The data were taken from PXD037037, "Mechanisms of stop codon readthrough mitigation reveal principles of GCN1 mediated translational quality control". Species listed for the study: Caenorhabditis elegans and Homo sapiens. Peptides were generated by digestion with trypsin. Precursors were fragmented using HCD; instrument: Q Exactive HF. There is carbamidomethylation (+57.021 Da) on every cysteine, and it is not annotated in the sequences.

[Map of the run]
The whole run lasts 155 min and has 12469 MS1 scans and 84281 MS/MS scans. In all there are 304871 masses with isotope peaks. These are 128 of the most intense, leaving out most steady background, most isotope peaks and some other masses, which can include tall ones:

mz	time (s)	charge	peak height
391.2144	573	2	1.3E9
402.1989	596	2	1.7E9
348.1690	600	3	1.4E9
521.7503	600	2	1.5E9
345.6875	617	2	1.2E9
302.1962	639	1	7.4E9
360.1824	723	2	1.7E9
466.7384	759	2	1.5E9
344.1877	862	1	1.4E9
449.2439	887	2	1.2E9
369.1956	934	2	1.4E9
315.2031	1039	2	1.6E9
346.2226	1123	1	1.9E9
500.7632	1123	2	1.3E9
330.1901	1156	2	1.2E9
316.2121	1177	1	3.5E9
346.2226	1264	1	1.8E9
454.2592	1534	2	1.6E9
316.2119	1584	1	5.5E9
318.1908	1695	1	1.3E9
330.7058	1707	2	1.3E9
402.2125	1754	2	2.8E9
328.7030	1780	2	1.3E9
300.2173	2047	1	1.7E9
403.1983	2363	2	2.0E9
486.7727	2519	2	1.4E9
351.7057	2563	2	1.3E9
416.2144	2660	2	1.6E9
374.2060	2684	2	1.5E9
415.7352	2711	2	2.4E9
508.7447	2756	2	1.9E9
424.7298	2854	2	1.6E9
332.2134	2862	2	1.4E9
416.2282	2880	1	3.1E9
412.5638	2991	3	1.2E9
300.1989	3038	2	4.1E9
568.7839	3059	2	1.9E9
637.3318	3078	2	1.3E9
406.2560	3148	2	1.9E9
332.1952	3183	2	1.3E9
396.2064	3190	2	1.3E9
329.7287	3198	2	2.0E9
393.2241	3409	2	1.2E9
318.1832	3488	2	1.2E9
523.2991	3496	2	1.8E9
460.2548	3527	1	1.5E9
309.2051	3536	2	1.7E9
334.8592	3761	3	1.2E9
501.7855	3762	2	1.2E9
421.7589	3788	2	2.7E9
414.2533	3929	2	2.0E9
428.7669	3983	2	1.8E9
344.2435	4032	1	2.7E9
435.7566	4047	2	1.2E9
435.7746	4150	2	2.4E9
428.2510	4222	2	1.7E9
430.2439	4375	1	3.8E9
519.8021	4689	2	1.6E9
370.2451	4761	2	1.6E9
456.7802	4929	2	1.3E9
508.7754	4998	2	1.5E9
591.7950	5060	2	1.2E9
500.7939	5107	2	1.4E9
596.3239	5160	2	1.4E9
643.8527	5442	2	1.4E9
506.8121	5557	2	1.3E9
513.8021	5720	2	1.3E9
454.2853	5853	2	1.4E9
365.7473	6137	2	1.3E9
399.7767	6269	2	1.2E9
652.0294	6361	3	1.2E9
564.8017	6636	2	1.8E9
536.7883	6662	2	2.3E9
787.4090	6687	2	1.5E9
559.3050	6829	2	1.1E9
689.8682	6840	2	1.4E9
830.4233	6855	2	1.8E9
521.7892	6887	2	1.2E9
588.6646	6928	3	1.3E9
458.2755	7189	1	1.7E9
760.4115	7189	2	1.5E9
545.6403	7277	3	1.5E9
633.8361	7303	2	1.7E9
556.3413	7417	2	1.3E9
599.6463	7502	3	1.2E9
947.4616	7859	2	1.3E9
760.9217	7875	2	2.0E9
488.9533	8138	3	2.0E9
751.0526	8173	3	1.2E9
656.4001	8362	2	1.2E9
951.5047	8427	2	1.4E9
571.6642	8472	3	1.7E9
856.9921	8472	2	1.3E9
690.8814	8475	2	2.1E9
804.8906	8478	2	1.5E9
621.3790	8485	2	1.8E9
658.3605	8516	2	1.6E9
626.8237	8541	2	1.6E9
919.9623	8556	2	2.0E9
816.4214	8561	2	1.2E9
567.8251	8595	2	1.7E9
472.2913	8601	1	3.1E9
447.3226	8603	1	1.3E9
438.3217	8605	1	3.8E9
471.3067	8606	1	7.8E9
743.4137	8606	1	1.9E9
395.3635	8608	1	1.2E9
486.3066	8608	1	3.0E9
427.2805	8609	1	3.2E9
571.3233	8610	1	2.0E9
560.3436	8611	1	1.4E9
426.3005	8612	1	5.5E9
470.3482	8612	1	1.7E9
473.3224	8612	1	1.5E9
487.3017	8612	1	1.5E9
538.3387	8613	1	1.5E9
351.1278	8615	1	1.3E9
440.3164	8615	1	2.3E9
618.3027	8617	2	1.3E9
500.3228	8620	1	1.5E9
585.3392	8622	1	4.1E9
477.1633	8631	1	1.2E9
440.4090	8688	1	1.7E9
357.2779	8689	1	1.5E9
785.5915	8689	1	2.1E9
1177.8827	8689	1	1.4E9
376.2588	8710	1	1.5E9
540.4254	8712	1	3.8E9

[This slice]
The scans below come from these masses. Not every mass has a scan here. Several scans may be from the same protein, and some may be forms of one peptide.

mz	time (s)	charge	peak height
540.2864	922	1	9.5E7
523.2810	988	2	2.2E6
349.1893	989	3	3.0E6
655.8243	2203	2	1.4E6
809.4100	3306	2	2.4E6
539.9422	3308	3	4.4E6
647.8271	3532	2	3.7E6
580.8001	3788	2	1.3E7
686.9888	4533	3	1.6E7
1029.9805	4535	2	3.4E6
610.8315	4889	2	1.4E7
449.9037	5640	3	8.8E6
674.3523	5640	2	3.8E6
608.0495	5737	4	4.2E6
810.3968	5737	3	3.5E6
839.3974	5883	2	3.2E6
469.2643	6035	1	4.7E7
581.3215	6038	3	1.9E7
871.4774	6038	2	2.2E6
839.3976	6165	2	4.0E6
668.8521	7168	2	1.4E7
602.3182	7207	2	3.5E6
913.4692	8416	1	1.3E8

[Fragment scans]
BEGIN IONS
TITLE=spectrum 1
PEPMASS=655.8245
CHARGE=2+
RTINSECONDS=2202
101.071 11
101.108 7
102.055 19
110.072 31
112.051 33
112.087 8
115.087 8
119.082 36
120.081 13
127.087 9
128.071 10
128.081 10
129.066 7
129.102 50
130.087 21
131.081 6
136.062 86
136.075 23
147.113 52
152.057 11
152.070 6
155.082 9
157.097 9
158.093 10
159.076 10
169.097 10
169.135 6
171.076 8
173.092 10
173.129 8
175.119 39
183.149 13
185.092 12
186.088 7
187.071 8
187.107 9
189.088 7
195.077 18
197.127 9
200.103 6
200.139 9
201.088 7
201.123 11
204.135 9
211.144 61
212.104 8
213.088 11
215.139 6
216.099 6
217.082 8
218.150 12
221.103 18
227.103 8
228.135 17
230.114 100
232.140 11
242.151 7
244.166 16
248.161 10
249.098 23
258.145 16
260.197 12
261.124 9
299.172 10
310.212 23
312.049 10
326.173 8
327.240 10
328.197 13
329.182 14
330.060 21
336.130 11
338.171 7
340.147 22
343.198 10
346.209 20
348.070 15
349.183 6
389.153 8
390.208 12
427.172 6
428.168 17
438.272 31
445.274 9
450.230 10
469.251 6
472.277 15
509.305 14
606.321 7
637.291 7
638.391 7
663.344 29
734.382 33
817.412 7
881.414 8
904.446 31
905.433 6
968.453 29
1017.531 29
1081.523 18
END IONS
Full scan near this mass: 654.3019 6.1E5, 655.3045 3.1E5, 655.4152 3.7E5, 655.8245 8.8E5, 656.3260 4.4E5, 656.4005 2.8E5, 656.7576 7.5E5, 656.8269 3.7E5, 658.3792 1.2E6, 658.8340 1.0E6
Candidates:
- TQLSM(ox)AGGVTSSR [confident, 99%]
Source protein: DUF4476 domain-containing protein (CELE_R148.3, Q8ITY8)
Interpreted peaks: 101.07 = immonium Q | 112.09 = immonium R-NH3 | 158.09 = y1-NH3+ | 175.12 = y1+ | 186.09 = AGG internal | 212.10 = b2-H2O+ | 213.09 = b2-NH3+ | 230.11 = b2+ | 258.15 = GVT internal | 326.17 = b3-NH3+ | 329.18 = QLS internal | 343.20 = b3+ | 349.18 = y3+ | 450.23 = y4+ | 606.32 = y6+ | 663.34 = y7+ | 734.38 = y8+ | 817.41 = y9-CH4SO+ | 881.41 = y9+ | 904.45 = y10-CH4SO+ | 968.45 = y10+ | 1017.53 = y11-CH4SO+ | 1081.52 = y11+

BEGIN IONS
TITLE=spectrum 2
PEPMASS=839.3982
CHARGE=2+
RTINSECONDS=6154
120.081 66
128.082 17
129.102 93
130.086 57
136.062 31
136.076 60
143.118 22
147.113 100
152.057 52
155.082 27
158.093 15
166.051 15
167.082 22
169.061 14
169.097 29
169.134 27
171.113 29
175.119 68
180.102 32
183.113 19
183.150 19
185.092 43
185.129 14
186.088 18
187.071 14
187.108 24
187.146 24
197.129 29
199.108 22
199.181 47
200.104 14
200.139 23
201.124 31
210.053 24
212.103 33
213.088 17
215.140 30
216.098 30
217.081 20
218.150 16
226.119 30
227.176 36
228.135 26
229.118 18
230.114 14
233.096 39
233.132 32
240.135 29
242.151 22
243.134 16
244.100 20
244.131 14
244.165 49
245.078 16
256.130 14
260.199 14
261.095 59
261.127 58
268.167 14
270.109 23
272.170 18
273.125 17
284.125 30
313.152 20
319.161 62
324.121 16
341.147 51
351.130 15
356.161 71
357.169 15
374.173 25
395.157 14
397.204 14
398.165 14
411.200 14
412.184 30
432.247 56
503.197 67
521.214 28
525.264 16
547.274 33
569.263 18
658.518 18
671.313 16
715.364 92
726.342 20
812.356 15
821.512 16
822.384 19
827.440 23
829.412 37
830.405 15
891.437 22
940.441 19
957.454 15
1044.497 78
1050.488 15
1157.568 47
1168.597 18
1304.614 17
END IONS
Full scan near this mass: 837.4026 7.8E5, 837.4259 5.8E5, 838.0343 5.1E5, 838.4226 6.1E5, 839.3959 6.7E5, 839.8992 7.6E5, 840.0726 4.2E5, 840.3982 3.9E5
Candidates:
- EMLM(ox)ISQNPADIGDK [confident, 99%]
Source protein: DUF4476 domain-containing protein (CELE_R148.3, Q8ITY8)
Interpreted peaks: 129.10 = y1-H2O+ | 130.09 = y1-NH3+ | 147.11 = y1+ | 233.10 = a2+ | 244.13 = y2-H2O+ | 261.10 = b2+ | 284.13 = PAD internal | 319.16 = y3+ | 356.16 = b3-H2O+ | 374.17 = b3+ | 398.17 = NPAD internal | 411.20 = QNPA internal | 432.25 = y4+ | 503.20 = b4-H2O+ | 521.21 = b4+ | 547.27 = y5+ | 715.36 = y7+ | 829.41 = y8+ | 830.41 = parent-H2O++ | 940.44 = y9-NH3+ | 957.45 = y9+ | 1044.50 = y10+ | 1157.57 = y11+ | 1304.61 = y12+

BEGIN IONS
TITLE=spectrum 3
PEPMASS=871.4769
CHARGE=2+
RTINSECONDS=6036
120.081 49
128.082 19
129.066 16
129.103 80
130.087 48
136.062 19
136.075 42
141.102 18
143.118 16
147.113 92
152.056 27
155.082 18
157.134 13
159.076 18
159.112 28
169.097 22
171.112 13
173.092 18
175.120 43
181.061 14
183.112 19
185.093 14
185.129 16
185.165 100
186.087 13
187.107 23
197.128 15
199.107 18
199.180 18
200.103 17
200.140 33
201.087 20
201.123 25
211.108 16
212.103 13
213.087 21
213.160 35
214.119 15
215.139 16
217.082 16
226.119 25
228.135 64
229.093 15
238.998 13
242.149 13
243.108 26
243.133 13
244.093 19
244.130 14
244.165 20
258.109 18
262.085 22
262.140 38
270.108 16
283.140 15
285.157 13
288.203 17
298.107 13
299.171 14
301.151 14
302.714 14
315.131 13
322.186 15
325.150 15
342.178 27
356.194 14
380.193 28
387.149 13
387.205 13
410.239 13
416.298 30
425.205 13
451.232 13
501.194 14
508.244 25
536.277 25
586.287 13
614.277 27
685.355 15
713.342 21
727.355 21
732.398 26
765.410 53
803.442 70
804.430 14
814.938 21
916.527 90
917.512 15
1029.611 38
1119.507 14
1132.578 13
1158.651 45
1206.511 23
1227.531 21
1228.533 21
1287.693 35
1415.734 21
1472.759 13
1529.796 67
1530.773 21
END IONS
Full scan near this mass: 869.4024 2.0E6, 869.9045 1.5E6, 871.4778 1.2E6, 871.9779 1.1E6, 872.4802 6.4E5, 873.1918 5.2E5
Candidates:
- LVGGGAEEIIANSDRIK [confident, 99%]
Source protein: Disorganized muscle protein 1 (dim-1, Q18066)
Interpreted peaks: 129.10 = y1-H2O+ | 130.09 = y1-NH3+ | 147.11 = y1+ | 185.17 = a2+ | 186.09 = GGA internal | 213.16 = b2+ | 214.12 = VGG internal | 243.11 = GGGA internal | 258.11 = GAE internal | 299.17 = IAN internal | 315.13 = GGAE internal | 416.30 = y3+ | 685.36 = a8+ | 713.34 = b8+ | 732.40 = y6+ | 765.41 = y15++ | 803.44 = y7+ | 814.94 = y16++ | 916.53 = y8+ | 1029.61 = y9+ | 1158.65 = y10+ | 1287.69 = y11+ | 1415.73 = y13+ | 1472.76 = y14+ | 1529.80 = y15+

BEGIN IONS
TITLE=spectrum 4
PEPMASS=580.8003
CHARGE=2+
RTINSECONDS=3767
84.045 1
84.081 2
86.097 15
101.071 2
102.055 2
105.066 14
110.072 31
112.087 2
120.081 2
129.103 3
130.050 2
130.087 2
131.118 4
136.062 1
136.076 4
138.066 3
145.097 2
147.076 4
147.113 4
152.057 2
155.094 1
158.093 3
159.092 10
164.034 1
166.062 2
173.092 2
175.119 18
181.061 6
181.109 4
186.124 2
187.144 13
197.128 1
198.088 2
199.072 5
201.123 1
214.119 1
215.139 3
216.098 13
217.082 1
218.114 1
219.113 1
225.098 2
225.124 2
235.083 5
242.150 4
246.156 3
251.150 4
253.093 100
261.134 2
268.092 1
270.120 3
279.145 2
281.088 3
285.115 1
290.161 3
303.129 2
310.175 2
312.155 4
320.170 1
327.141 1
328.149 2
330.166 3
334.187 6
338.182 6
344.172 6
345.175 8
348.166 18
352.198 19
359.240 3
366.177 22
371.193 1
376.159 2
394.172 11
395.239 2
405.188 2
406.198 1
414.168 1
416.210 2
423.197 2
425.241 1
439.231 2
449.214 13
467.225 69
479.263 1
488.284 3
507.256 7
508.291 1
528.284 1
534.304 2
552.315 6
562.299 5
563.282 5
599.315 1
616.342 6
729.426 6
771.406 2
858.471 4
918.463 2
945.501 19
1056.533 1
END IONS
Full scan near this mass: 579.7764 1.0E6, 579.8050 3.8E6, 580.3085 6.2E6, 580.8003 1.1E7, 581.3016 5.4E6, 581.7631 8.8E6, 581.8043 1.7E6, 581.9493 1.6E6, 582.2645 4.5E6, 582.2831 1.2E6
Candidates:
- SQSELQELAR [confident, 99%]
Source protein: DUF4476 domain-containing protein (CELE_R148.3, Q8ITY8)
Interpreted peaks: 84.05 = immonium E-H2O | 86.10 = immonium L/I | 101.07 = immonium Q | 102.06 = immonium E | 112.09 = immonium R-NH3 | 158.09 = y1-NH3+ | 175.12 = y1+ | 198.09 = b2-H2O+ | 199.07 = b2-NH3+ | 216.10 = b2+ | 246.16 = y2+ | 303.13 = b3+ | 359.24 = y3+ | 488.28 = y4+ | 599.32 = y5-NH3+ | 616.34 = y5+ | 729.43 = y6+ | 858.47 = y7+ | 945.50 = y8+ | 1056.53 = y9-NH3+

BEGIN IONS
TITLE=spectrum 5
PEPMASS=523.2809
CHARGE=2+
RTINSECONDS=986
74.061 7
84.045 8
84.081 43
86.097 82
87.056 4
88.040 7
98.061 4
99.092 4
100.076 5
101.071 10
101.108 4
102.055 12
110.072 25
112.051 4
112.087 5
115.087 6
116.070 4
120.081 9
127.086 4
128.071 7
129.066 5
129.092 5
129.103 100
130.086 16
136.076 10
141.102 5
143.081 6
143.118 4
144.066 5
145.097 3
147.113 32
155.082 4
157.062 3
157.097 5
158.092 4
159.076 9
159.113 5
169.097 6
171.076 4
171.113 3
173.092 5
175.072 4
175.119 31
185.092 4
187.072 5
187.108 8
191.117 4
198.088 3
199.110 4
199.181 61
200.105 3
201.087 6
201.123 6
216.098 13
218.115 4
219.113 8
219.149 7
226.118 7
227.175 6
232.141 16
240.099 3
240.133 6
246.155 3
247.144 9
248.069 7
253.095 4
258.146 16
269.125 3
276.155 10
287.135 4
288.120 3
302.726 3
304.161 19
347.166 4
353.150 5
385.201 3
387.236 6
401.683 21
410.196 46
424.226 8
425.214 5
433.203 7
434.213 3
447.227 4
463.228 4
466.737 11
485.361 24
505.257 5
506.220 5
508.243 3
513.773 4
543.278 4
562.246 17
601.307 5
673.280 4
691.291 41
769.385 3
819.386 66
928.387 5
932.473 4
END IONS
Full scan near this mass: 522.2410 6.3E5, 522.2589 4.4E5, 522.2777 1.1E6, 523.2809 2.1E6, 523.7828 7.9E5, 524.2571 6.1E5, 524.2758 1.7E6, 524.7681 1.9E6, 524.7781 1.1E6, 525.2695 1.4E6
Candidates:
- LIKEEEER [confident, 99%]
Source protein: DUF4476 domain-containing protein (CELE_R148.3, Q8ITY8)
Interpreted peaks: 84.05 = immonium E-H2O | 84.08 = immonium K-NH3 | 86.10 = immonium L/I | 101.11 = immonium K | 102.06 = immonium E | 112.09 = immonium R-NH3 | 158.09 = y1-NH3+ | 175.12 = y1+ | 199.18 = a2+ | 227.18 = b2+ | 287.14 = y2-NH3+ | 304.16 = y2+ | 401.68 = y6-NH3++ | 410.20 = y6++ | 433.20 = y3+ | 466.74 = y7++ | 562.25 = y4+ | 673.28 = y5-H2O+ | 691.29 = y5+ | 819.39 = y6+ | 932.47 = y7+

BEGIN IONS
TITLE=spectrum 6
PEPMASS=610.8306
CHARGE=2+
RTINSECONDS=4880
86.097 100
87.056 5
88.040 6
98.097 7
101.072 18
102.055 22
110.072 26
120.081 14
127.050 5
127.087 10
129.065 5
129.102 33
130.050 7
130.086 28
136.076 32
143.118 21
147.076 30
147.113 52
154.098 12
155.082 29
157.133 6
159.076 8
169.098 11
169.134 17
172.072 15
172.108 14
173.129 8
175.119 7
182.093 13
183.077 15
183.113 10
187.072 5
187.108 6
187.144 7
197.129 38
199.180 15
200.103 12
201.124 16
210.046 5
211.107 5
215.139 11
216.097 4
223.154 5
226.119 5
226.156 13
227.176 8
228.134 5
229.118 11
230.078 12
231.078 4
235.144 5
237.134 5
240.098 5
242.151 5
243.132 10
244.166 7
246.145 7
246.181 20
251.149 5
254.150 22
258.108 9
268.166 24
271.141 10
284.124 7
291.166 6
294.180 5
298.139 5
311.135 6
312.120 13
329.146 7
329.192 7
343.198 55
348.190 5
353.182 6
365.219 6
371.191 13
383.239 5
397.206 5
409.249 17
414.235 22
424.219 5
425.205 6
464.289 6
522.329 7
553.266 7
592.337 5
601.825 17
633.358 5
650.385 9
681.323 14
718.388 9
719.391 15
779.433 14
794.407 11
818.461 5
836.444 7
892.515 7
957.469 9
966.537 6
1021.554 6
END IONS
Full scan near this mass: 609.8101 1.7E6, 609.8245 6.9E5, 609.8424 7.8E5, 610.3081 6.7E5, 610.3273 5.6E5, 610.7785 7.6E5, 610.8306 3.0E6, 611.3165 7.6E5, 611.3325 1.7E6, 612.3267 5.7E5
Candidates:
- QAELEQIYVK [confident, 99%]
Source protein: DUF4476 domain-containing protein (CELE_R148.3, Q8ITY8)
Interpreted peaks: 86.10 = immonium L/I | 101.07 = a1+ | 102.06 = immonium E | 129.10 = y1-H2O+ | 130.09 = y1-NH3+ | 136.08 = immonium Y | 147.11 = y1+ | 172.11 = a2+ | 182.09 = b2-H2O+ | 183.08 = b2-NH3+ | 200.10 = b2+ | 246.18 = y2+ | 311.14 = b3-H2O+ | 312.12 = b3-NH3+ | 329.15 = b3+ | 353.18 = LEQ-H2O internal | 371.19 = LEQ internal | 409.25 = y3+ | 424.22 = b4-H2O+ | 425.21 = b4-NH3+ | 522.33 = y4+ | 553.27 = b5-H2O+ | 601.83 = parent-H2O++ | 633.36 = y5-NH3+ | 650.39 = y5+ | 681.32 = b6-H2O+ | 779.43 = y6+ | 794.41 = b7-H2O+ | 892.52 = y7+ | 957.47 = b8-H2O+ | 1021.55 = y8+

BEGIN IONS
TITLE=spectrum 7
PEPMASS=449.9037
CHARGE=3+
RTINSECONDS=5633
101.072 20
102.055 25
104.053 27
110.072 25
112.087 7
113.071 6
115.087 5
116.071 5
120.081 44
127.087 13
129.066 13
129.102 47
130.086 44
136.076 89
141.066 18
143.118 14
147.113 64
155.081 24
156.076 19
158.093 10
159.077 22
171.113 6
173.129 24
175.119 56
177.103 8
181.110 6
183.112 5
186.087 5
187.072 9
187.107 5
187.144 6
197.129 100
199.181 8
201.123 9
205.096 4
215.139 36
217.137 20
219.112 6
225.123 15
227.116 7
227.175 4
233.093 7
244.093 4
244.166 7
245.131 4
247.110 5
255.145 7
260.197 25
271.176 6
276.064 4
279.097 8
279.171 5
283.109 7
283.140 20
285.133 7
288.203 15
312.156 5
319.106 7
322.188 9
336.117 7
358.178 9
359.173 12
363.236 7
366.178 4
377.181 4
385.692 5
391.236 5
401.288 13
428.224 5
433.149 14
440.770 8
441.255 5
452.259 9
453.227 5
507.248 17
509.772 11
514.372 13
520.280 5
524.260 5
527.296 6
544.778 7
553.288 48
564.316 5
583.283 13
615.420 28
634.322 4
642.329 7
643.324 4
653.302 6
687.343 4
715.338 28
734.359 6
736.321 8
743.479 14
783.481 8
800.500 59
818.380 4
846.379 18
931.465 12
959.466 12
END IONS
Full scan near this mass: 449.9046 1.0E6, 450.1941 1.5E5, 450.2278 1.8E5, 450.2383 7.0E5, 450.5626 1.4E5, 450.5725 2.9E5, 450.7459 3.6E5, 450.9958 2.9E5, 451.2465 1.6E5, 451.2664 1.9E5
Candidates:
- ELSDRLNEMLK [confident, 99%]
Source protein: DUF4476 domain-containing protein (CELE_R148.3, Q8ITY8)
Interpreted peaks: 102.06 = a1+ | 104.05 = immonium M | 112.09 = immonium R-NH3 | 129.10 = y1-H2O+ | 130.09 = y1-NH3+ | 147.11 = y1+ | 215.14 = a2+ | 225.12 = b2-H2O+ | 260.20 = y2+ | 312.16 = b3-H2O+ | 391.24 = y3+ | 452.26 = y7++ | 509.77 = y8++ | 520.28 = y4+ | 544.78 = y9-NH3++ | 553.29 = y9++ | 583.28 = b5-H2O+ | 634.32 = y5+

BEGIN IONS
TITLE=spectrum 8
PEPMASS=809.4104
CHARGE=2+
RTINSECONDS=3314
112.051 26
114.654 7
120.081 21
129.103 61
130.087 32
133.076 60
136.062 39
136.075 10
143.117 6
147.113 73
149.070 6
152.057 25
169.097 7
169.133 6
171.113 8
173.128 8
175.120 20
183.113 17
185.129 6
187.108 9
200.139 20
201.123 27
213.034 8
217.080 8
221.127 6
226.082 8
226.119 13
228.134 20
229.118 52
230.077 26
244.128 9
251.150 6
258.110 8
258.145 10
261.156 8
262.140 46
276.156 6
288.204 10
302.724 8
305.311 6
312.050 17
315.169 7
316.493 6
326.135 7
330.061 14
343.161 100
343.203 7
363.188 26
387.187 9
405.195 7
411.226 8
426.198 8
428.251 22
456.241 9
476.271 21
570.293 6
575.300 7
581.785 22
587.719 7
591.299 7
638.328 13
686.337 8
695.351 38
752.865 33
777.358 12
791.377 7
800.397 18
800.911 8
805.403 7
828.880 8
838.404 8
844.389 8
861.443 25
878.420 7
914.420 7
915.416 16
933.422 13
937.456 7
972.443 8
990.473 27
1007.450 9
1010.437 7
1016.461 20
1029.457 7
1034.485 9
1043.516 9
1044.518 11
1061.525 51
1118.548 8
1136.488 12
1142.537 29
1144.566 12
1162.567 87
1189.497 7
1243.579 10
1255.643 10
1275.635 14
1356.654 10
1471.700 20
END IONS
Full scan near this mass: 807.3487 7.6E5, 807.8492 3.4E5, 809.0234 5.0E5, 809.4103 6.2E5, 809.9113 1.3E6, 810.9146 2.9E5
Candidates:
- IDNLTAENRDLTDK [confident, 99%]
Source protein: DUF4476 domain-containing protein (CELE_R148.3, Q8ITY8)
Interpreted peaks: 129.10 = y1-H2O+ | 130.09 = y1-NH3+ | 147.11 = y1+ | 200.14 = NL-CO internal | 201.12 = a2+ | 217.08 = TD internal | 228.13 = NL internal | 229.12 = b2+ | 230.08 = DN internal | 244.13 = y2-H2O+ | 262.14 = y2+ | 315.17 = a3+ | 326.14 = b3-NH3+ | 343.16 = b3+ | 363.19 = y3+ | 428.25 = a4+ | 456.24 = b4+ | 476.27 = y4+ | 581.79 = y10++ | 591.30 = y5+ | 638.33 = y11++ | 686.34 = y12-H2O++ | 695.35 = y12++ | 752.87 = y13++ | 800.40 = parent-H2O++ | 861.44 = y7+ | 990.47 = y8+ | 1043.52 = y9-H2O+ | 1044.52 = y9-H2O+ iso1 | 1061.53 = y9+ | 1142.54 = b10+ | 1144.57 = y10-H2O+ | 1162.57 = y10+ | 1471.70 = b13+

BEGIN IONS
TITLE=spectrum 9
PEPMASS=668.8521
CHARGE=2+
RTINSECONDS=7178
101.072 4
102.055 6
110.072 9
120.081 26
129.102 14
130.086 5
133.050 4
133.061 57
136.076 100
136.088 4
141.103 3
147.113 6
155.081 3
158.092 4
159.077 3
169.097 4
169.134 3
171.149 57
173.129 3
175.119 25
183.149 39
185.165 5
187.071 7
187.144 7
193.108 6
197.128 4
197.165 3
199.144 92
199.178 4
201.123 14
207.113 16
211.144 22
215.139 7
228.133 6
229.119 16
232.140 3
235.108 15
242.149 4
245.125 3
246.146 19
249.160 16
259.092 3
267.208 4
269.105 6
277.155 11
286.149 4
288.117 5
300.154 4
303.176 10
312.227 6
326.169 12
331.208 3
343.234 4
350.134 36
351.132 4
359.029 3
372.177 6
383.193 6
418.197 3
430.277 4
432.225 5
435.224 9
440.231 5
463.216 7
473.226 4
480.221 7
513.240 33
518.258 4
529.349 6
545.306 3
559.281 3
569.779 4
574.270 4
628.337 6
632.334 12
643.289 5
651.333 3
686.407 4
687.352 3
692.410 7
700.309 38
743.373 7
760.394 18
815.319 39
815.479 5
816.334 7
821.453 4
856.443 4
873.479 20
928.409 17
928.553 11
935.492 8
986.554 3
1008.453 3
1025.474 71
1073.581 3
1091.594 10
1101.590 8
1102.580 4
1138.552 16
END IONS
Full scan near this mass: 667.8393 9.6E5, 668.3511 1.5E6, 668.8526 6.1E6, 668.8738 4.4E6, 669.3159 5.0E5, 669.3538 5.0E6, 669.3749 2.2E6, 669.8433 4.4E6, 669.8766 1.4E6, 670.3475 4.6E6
Candidates:
- VVLPLDGYSSMR [confident, 99%]
Source protein: DUF4476 domain-containing protein (CELE_R148.3, Q8ITY8)
Interpreted peaks: 136.08 = immonium Y | 158.09 = y1-NH3+ | 171.15 = a2+ | 175.12 = y1+ | 199.14 = b2+ | 312.23 = b3+ | 326.17 = PLD internal | 383.19 = PLDG internal | 480.22 = y4+ | 513.24 = y9++ | 569.78 = y10++ | 643.29 = y5+ | 700.31 = y6+ | 928.41 = y8+ | 1008.45 = y9-NH3+ | 1025.47 = y9+ | 1138.55 = y10+

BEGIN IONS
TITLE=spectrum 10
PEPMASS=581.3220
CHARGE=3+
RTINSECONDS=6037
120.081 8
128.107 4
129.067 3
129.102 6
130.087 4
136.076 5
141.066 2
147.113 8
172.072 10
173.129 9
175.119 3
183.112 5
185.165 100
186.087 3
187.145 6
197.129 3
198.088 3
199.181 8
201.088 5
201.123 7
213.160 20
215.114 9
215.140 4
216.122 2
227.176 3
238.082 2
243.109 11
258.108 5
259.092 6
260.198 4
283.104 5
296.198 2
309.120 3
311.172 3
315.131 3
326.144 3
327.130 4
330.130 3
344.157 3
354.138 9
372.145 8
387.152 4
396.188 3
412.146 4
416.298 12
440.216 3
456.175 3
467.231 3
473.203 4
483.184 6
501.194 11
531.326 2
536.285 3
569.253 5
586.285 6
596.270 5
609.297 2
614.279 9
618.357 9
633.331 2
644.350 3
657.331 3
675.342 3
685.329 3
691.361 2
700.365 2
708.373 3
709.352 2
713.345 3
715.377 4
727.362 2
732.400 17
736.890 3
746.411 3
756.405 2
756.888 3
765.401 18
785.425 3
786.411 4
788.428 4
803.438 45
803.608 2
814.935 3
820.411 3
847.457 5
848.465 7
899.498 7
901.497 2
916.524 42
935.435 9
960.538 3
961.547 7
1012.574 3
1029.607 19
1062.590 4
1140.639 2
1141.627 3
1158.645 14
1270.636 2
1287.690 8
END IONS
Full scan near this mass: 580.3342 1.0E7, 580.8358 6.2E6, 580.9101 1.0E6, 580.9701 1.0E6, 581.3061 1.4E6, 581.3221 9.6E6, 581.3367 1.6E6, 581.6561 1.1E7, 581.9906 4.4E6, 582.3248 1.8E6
Same neutral mass as scan 3, at another charge and at about the same time. Recurring here: scan 3's y6+, y7+, y8+, y9+, y10+, y11+, y15++ and y16++.
Candidates:
- LVGGGAEEIIANSDRIK [confident, 99%]
Source protein: Disorganized muscle protein 1 (dim-1, Q18066)
Interpreted peaks: 129.07 = GA internal | 129.10 = y1-H2O+ | 130.09 = y1-NH3+ | 147.11 = y1+ | 172.07 = GGG internal | 185.17 = a2+ | 186.09 = AN internal | 199.18 = II-CO internal | 201.09 = AE internal | 213.16 = b2+ | 227.18 = II internal | 243.11 = GGGA internal | 258.11 = GAE internal | 259.09 = EE internal | 260.20 = y2+ | 315.13 = GGAE internal | 330.13 = AEE internal | 387.15 = GAEE internal | 416.30 = y3+ | 531.33 = y4+ | 618.36 = y5+ | 644.35 = y11++ | 708.37 = y13++ | 713.35 = b8+ | 715.38 = y6-NH3+ | 732.40 = y6+ | 736.89 = y14++ | 756.89 = y15-NH3++ | 765.40 = y15++ | 785.43 = y7-H2O+ | 786.41 = y7-NH3+ | 803.44 = y7+ | 814.94 = y16++ | 899.50 = y8-NH3+ | 916.52 = y8+ | 1012.57 = y9-NH3+ | 1029.61 = y9+ | 1140.64 = y10-H2O+ | 1141.63 = y10-NH3+ | 1158.65 = y10+ | 1287.69 = y11+

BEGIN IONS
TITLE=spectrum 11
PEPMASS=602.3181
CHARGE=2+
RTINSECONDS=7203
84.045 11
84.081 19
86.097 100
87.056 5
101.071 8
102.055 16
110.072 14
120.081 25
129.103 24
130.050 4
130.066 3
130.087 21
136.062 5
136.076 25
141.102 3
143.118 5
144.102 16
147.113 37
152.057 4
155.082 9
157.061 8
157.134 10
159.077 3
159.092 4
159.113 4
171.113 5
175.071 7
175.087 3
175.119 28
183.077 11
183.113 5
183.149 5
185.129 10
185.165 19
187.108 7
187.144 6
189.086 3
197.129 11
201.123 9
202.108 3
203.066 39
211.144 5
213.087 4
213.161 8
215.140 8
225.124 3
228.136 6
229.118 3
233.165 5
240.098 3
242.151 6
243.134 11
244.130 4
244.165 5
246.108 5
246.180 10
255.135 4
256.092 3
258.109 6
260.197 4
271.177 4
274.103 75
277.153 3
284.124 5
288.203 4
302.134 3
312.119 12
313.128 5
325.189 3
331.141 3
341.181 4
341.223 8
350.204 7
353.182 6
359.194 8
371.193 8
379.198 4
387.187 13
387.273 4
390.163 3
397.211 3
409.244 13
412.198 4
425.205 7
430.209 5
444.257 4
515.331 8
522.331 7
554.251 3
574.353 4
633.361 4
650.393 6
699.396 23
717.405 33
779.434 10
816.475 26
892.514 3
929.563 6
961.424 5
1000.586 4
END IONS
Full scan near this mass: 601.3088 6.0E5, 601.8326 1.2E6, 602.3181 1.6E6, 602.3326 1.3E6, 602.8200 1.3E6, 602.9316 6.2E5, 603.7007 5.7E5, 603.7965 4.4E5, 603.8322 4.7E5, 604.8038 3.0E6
Relative to scan 6, the neutral mass is about 17.03 Da lighter. Shared peaks include that scan's y1+, y2+, y3+, y4+, y5+, y6+ and y7+. Shifted by that mass: that scan's b2+ to 183.08, b3+ to 312.12.
Candidates:
- (pyro)-QAELEQIYVK [confident, 99%]
Source protein: DUF4476 domain-containing protein (CELE_R148.3, Q8ITY8)
Interpreted peaks: 84.05 = a1+ | 84.08 = immonium K-NH3 | 86.10 = immonium L/I | 101.07 = immonium Q | 102.06 = immonium E | 129.10 = y1-H2O+ | 130.09 = y1-NH3+ | 136.08 = immonium Y | 147.11 = y1+ | 155.08 = a2+ | 183.08 = b2+ | 246.18 = y2+ | 284.12 = a3+ | 312.12 = b3+ | 353.18 = LEQ-H2O internal | 371.19 = LEQ internal | 397.21 = a4+ | 409.24 = y3+ | 425.21 = b4+ | 522.33 = y4+ | 554.25 = b5+ | 633.36 = y5-NH3+ | 650.39 = y5+ | 779.43 = y6+ | 892.51 = y7+

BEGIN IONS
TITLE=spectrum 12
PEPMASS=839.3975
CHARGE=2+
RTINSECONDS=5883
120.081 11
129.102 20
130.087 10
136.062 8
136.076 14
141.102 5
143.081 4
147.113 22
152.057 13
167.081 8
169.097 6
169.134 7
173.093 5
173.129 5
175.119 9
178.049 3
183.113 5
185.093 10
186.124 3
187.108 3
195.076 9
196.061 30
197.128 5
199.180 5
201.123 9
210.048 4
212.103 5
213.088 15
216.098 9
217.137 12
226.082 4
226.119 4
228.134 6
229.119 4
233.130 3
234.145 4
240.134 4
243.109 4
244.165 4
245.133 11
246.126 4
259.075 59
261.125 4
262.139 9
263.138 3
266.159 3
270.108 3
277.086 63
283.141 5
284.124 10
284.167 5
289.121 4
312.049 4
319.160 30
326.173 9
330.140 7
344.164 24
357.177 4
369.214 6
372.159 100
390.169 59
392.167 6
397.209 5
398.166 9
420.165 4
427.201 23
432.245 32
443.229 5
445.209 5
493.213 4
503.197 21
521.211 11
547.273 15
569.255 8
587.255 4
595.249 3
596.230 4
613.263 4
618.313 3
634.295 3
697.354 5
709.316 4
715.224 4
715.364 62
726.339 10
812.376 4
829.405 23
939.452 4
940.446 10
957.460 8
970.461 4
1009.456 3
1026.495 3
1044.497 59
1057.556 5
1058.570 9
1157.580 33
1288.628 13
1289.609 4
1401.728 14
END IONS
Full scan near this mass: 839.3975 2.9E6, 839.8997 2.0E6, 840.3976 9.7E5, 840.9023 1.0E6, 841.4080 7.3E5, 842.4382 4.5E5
Same precursor as scan 2, but 5 min earlier. A modification may sit on another residue here, which would move the fragments between the two sites. Shared peaks include that scan's y3+, y4+, y5+, y7+, y8+, y9+, y10+ and y11+.
Candidates:
- EM(ox)LMISQNPADIGDK [confident, 99%]
Source protein: DUF4476 domain-containing protein (CELE_R148.3, Q8ITY8)
Interpreted peaks: 129.10 = y1-H2O+ | 130.09 = y1-NH3+ | 141.10 = PA-CO internal | 147.11 = y1+ | 169.10 = PA internal | 173.13 = IS-CO internal | 183.11 = IS-H2O internal | 201.12 = IS internal | 212.10 = NP internal | 213.09 = b2-CH4SO+ | 216.10 = SQ internal | 217.14 = LM-CO internal | 229.12 = DI internal | 233.13 = M(ox)L-CO internal | 243.11 = QN internal | 245.13 = LM internal | 259.08 = b2-H2O+ | 261.13 = M(ox)L internal | 262.14 = y2+ | 277.09 = b2+ | 283.14 = NPA internal | 284.12 = PAD internal | 319.16 = y3+ | 326.17 = b3-CH4SO+ | 330.14 = SQN internal | 357.18 = ADIG internal | 372.16 = b3-H2O+ | 390.17 = b3+ | 392.17 = M(ox)LM internal | 397.21 = PADI internal | 398.17 = NPAD internal | 432.25 = y4+ | 493.21 = a4+ | 503.20 = b4-H2O+ | 521.21 = b4+ | 547.27 = y5+ | 569.26 = PADIGD internal | 618.31 = y6+ | 634.30 = b5+ | 697.35 = y7-H2O+ | 715.36 = y7+ | 812.38 = y8-NH3+ | 829.41 = y8+ | 939.45 = y9-H2O+ | 940.45 = y9-NH3+ | 957.46 = y9+ | 1026.50 = y10-H2O+ | 1044.50 = y10+ | 1157.58 = y11+ | 1288.63 = y12+

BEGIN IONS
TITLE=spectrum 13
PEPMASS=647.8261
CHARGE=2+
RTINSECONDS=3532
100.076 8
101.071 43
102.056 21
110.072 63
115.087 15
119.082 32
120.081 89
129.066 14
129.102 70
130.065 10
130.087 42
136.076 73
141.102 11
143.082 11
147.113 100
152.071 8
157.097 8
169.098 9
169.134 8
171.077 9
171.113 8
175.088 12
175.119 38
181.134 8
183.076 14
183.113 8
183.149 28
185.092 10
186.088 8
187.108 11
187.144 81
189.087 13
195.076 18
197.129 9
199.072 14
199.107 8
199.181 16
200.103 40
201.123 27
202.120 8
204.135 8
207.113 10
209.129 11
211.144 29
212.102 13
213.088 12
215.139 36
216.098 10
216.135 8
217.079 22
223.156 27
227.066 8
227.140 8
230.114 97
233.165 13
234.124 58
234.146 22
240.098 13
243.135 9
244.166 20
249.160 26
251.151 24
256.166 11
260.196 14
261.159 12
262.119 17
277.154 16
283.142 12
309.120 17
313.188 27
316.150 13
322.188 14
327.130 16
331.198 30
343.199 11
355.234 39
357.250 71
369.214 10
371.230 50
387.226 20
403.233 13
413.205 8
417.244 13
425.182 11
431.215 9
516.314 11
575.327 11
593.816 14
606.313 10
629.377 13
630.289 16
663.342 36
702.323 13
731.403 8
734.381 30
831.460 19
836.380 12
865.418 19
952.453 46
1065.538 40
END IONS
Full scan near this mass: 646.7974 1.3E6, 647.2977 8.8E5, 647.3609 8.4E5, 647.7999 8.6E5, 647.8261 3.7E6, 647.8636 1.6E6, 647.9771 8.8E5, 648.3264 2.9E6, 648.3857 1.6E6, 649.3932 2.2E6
Against scan 1, this peptide measures about 16.00 Da lighter. The peaks in common include scan 1's b2+, b3+, y1+, y7+ and y8+. Shifted by that mass: scan 1's y9+ to 865.42, y10+ to 952.45, y11+ to 1065.54.
Candidates:
- TQLSMAGGVTSSR [confident, 99%]
Source protein: DUF4476 domain-containing protein (CELE_R148.3, Q8ITY8)
Interpreted peaks: 101.07 = immonium Q | 175.12 = y1+ | 202.12 = a2+ | 212.10 = b2-H2O+ | 213.09 = b2-NH3+ | 230.11 = b2+ | 343.20 = b3+ | 413.21 = b4-NH3+ | 663.34 = y7+ | 734.38 = y8+ | 865.42 = y9+ | 952.45 = y10+ | 1065.54 = y11+

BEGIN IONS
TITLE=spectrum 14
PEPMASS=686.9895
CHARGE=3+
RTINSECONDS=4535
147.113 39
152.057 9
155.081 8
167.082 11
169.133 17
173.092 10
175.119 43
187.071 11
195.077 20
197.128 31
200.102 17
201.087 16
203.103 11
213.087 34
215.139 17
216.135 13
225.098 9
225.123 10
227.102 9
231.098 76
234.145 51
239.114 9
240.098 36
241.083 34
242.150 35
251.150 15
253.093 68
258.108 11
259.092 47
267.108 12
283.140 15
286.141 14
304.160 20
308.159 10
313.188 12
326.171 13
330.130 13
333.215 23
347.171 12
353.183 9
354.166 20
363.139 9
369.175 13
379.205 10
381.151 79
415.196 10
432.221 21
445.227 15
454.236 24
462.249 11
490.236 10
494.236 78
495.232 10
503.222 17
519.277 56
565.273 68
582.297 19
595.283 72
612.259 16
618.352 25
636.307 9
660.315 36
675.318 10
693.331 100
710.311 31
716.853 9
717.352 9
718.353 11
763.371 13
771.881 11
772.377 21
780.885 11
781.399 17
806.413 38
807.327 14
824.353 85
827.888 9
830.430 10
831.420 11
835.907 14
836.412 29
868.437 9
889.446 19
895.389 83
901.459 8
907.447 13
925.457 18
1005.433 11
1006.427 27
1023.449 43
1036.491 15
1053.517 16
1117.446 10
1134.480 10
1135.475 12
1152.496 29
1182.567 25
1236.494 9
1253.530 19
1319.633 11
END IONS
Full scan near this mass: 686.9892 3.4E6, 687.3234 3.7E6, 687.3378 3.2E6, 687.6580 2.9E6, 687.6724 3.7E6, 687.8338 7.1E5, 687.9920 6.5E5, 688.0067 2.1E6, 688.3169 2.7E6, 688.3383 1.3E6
Candidates:
- DHQIAQLTEQANDYQER [confident, 98%]
Source protein: DUF4476 domain-containing protein (CELE_R148.3, Q8ITY8)
Interpreted peaks: 175.12 = y1+ | 197.13 = LT-H2O internal | 200.10 = AQ internal | 203.10 = TE-CO internal | 213.09 = TE-H2O internal | 215.14 = LT internal | 225.10 = a2+ | 231.10 = TE internal | 240.10 = EQ-H2O internal | 242.15 = QI internal | 253.09 = b2+ | 258.11 = EQ internal | 283.14 = b5++ | 304.16 = y2+ | 313.19 = QIA internal | 347.17 = b6++ | 363.14 = b3-H2O+ | 381.15 = b3+ | 415.20 = y3-NH3+ | 432.22 = y3+ | 445.23 = b8-H2O++ | 454.24 = b8++ | 494.24 = b4+ | 503.22 = y8-H2O++ | 565.27 = b5+ | 595.28 = y4+ | 693.33 = b6+ | 710.31 = y5+ | 806.41 = b7+ | 807.33 = y6-NH3+ | 824.35 = y6+ | 889.45 = b8-H2O+ | 895.39 = y7+ | 1005.43 = y8-H2O+ | 1006.43 = y8-NH3+ | 1023.45 = y8+ | 1134.48 = y9-H2O+ | 1135.48 = y9-NH3+ | 1152.50 = y9+ | 1253.53 = y10+

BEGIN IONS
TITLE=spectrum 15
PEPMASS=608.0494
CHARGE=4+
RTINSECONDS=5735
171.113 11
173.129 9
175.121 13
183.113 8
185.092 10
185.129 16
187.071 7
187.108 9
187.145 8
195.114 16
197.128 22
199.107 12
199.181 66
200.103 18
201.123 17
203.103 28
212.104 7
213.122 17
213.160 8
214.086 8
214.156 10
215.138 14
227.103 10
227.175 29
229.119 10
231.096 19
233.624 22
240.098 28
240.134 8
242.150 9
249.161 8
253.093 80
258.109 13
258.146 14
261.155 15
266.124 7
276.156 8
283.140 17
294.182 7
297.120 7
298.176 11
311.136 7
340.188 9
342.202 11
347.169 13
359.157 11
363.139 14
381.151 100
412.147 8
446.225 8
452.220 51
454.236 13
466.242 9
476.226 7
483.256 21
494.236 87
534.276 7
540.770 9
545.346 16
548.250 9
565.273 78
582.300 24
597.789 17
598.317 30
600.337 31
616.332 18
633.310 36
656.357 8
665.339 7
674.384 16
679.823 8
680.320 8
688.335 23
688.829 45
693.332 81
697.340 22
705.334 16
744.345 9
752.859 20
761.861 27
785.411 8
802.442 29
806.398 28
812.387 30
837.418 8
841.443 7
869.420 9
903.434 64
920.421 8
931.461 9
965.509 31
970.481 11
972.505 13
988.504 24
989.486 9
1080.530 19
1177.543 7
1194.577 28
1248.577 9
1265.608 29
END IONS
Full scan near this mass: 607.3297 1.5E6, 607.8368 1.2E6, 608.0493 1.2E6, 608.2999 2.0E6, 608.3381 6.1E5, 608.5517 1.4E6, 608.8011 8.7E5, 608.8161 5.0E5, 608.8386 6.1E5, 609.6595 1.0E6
Relative to scan 14, this peptide measures about 370.22 Da heavier. The peaks in common include scan 14's b2+, b3+, b4+, b5+, b5++, b6+, b6++ and b8++. Moved by the same mass: scan 14's y1+ to 545.35 (y4+ here), y2+ to 674.38 (y5+ here), y3+ to 802.44 (y6+ here), y4+ to 965.51 (y7+ here), y5+ to 1080.53 (y8+ here).
Candidates:
- DHQIAQLTEQANDYQERLEK [confident, 99%]
Source protein: DUF4476 domain-containing protein (CELE_R148.3, Q8ITY8)
Interpreted peaks: 185.13 = IA internal | 187.15 = LT-CO internal | 197.13 = LT-H2O internal | 200.10 = AQ internal | 203.10 = TE-CO internal | 214.16 = QI-CO internal | 215.14 = LT internal | 231.10 = TE internal | 240.10 = EQ-H2O internal | 242.15 = QI internal | 253.09 = b2+ | 258.11 = EQ internal | 258.15 = y2-H2O+ | 266.12 = HQ internal | 276.16 = y2+ | 283.14 = b5++ | 347.17 = b6++ | 359.16 = TEQ internal | 363.14 = b3-H2O+ | 381.15 = b3+ | 454.24 = b8++ | 466.24 = a4+ | 476.23 = b4-H2O+ | 483.26 = y7++ | 494.24 = b4+ | 540.77 = y8++ | 545.35 = y4+ | 548.25 = b5-NH3+ | 565.27 = b5+ | 597.79 = y9++ | 633.31 = y10++ | 665.34 = a6+ | 674.38 = y5+ | 688.34 = y11-H2O++ | 688.83 = y11-NH3++ | 693.33 = b6+ | 697.34 = y11++ | 752.86 = y12-H2O++ | 761.86 = y12++ | 785.41 = y6-NH3+ | 802.44 = y6+ | 812.39 = y13++ | 965.51 = y7+ | 1080.53 = y8+ | 1177.54 = y9-NH3+ | 1194.58 = y9+ | 1248.58 = y10-NH3+ | 1265.61 = y10+

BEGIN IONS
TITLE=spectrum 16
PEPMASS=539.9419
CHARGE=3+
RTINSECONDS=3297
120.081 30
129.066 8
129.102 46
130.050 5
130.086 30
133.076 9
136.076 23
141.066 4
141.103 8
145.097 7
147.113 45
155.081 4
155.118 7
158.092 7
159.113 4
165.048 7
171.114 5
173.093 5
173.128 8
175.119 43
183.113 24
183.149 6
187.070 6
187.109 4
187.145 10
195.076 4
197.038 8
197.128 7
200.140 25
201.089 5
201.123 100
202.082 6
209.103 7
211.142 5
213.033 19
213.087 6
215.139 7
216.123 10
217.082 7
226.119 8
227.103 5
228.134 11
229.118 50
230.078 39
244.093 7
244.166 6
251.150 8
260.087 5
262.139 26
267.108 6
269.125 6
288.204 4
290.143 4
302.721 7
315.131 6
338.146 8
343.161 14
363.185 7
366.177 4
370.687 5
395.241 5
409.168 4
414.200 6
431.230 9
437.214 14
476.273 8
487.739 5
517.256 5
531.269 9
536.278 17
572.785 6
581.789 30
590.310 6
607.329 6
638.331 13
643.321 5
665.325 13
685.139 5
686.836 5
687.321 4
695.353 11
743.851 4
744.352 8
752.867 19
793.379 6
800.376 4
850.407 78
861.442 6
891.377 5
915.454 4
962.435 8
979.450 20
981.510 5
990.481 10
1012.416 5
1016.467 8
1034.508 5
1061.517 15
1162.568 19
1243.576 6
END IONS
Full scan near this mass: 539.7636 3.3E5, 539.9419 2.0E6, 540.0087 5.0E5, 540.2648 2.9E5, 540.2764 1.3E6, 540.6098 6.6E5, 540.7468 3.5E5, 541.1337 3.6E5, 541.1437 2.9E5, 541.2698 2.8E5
The same neutral mass as scan 8, in a different charge state and at about the same time. The peaks in common include scan 8's y7+, y8+, y9+, y10+, y10++, y11++, y12++ and y13++.
Candidates:
- IDNLTAENRDLTDK [confident, 99%]
Source protein: DUF4476 domain-containing protein (CELE_R148.3, Q8ITY8)
Interpreted peaks: 129.10 = y1-H2O+ | 130.09 = y1-NH3+ | 147.11 = y1+ | 173.09 = y3-H2O++ | 201.12 = a2+ | 229.12 = b2+ | 262.14 = y2+ | 315.13 = AEN internal | 343.16 = b3+ | 363.19 = y3+ | 476.27 = y4+ | 531.27 = y9++ | 572.79 = y10-H2O++ | 581.79 = y10++ | 638.33 = y11++ | 686.84 = y12-NH3++ | 695.35 = y12++ | 744.35 = y13-NH3++ | 752.87 = y13++ | 861.44 = y7+ | 990.48 = y8+ | 1061.52 = y9+ | 1162.57 = y10+

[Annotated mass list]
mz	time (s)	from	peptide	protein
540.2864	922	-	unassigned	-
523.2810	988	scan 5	LIKEEEER	DUF4476 domain-containing protein (Q8ITY8)
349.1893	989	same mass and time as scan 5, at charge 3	LIKEEEER	DUF4476 domain-containing protein (Q8ITY8)
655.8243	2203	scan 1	TQLSM(ox)AGGVTSSR	DUF4476 domain-containing protein (Q8ITY8)
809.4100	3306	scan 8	IDNLTAENRDLTDK	DUF4476 domain-containing protein (Q8ITY8)
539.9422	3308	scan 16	IDNLTAENRDLTDK	DUF4476 domain-containing protein (Q8ITY8)
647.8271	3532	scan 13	TQLSMAGGVTSSR	DUF4476 domain-containing protein (Q8ITY8)
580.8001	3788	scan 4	SQSELQELAR	DUF4476 domain-containing protein (Q8ITY8)
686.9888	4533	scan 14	DHQIAQLTEQANDYQER	DUF4476 domain-containing protein (Q8ITY8)
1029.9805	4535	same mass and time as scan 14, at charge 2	DHQIAQLTEQANDYQER	DUF4476 domain-containing protein (Q8ITY8)
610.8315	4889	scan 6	QAELEQIYVK	DUF4476 domain-containing protein (Q8ITY8)
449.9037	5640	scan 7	ELSDRLNEMLK	DUF4476 domain-containing protein (Q8ITY8)
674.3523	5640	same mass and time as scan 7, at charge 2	ELSDRLNEMLK	DUF4476 domain-containing protein (Q8ITY8)
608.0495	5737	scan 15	DHQIAQLTEQANDYQERLEK	DUF4476 domain-containing protein (Q8ITY8)
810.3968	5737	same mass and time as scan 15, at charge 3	DHQIAQLTEQANDYQERLEK	DUF4476 domain-containing protein (Q8ITY8)
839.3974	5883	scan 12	EM(ox)LMISQNPADIGDK	DUF4476 domain-containing protein (Q8ITY8)
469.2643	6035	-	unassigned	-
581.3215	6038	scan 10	LVGGGAEEIIANSDRIK	dim-1
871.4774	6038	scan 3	LVGGGAEEIIANSDRIK	dim-1
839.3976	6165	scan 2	EMLM(ox)ISQNPADIGDK	DUF4476 domain-containing protein (Q8ITY8)
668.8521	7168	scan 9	VVLPLDGYSSMR	DUF4476 domain-containing protein (Q8ITY8)
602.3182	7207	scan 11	(pyro)-QAELEQIYVK	DUF4476 domain-containing protein (Q8ITY8)
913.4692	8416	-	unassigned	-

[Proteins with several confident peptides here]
- Scans 1, 2, 4, 5, 6, 7, 8, 9, 11, 12, 13, 14, 15 and 16: 10 peptides of DUF4476 domain-containing protein (CELE_R148.3, Q8ITY8). These scans cover residues 120-134, 238-245, 628-657, 684-707, 859-869, 950-962 and 987-998 of its 1130 residues.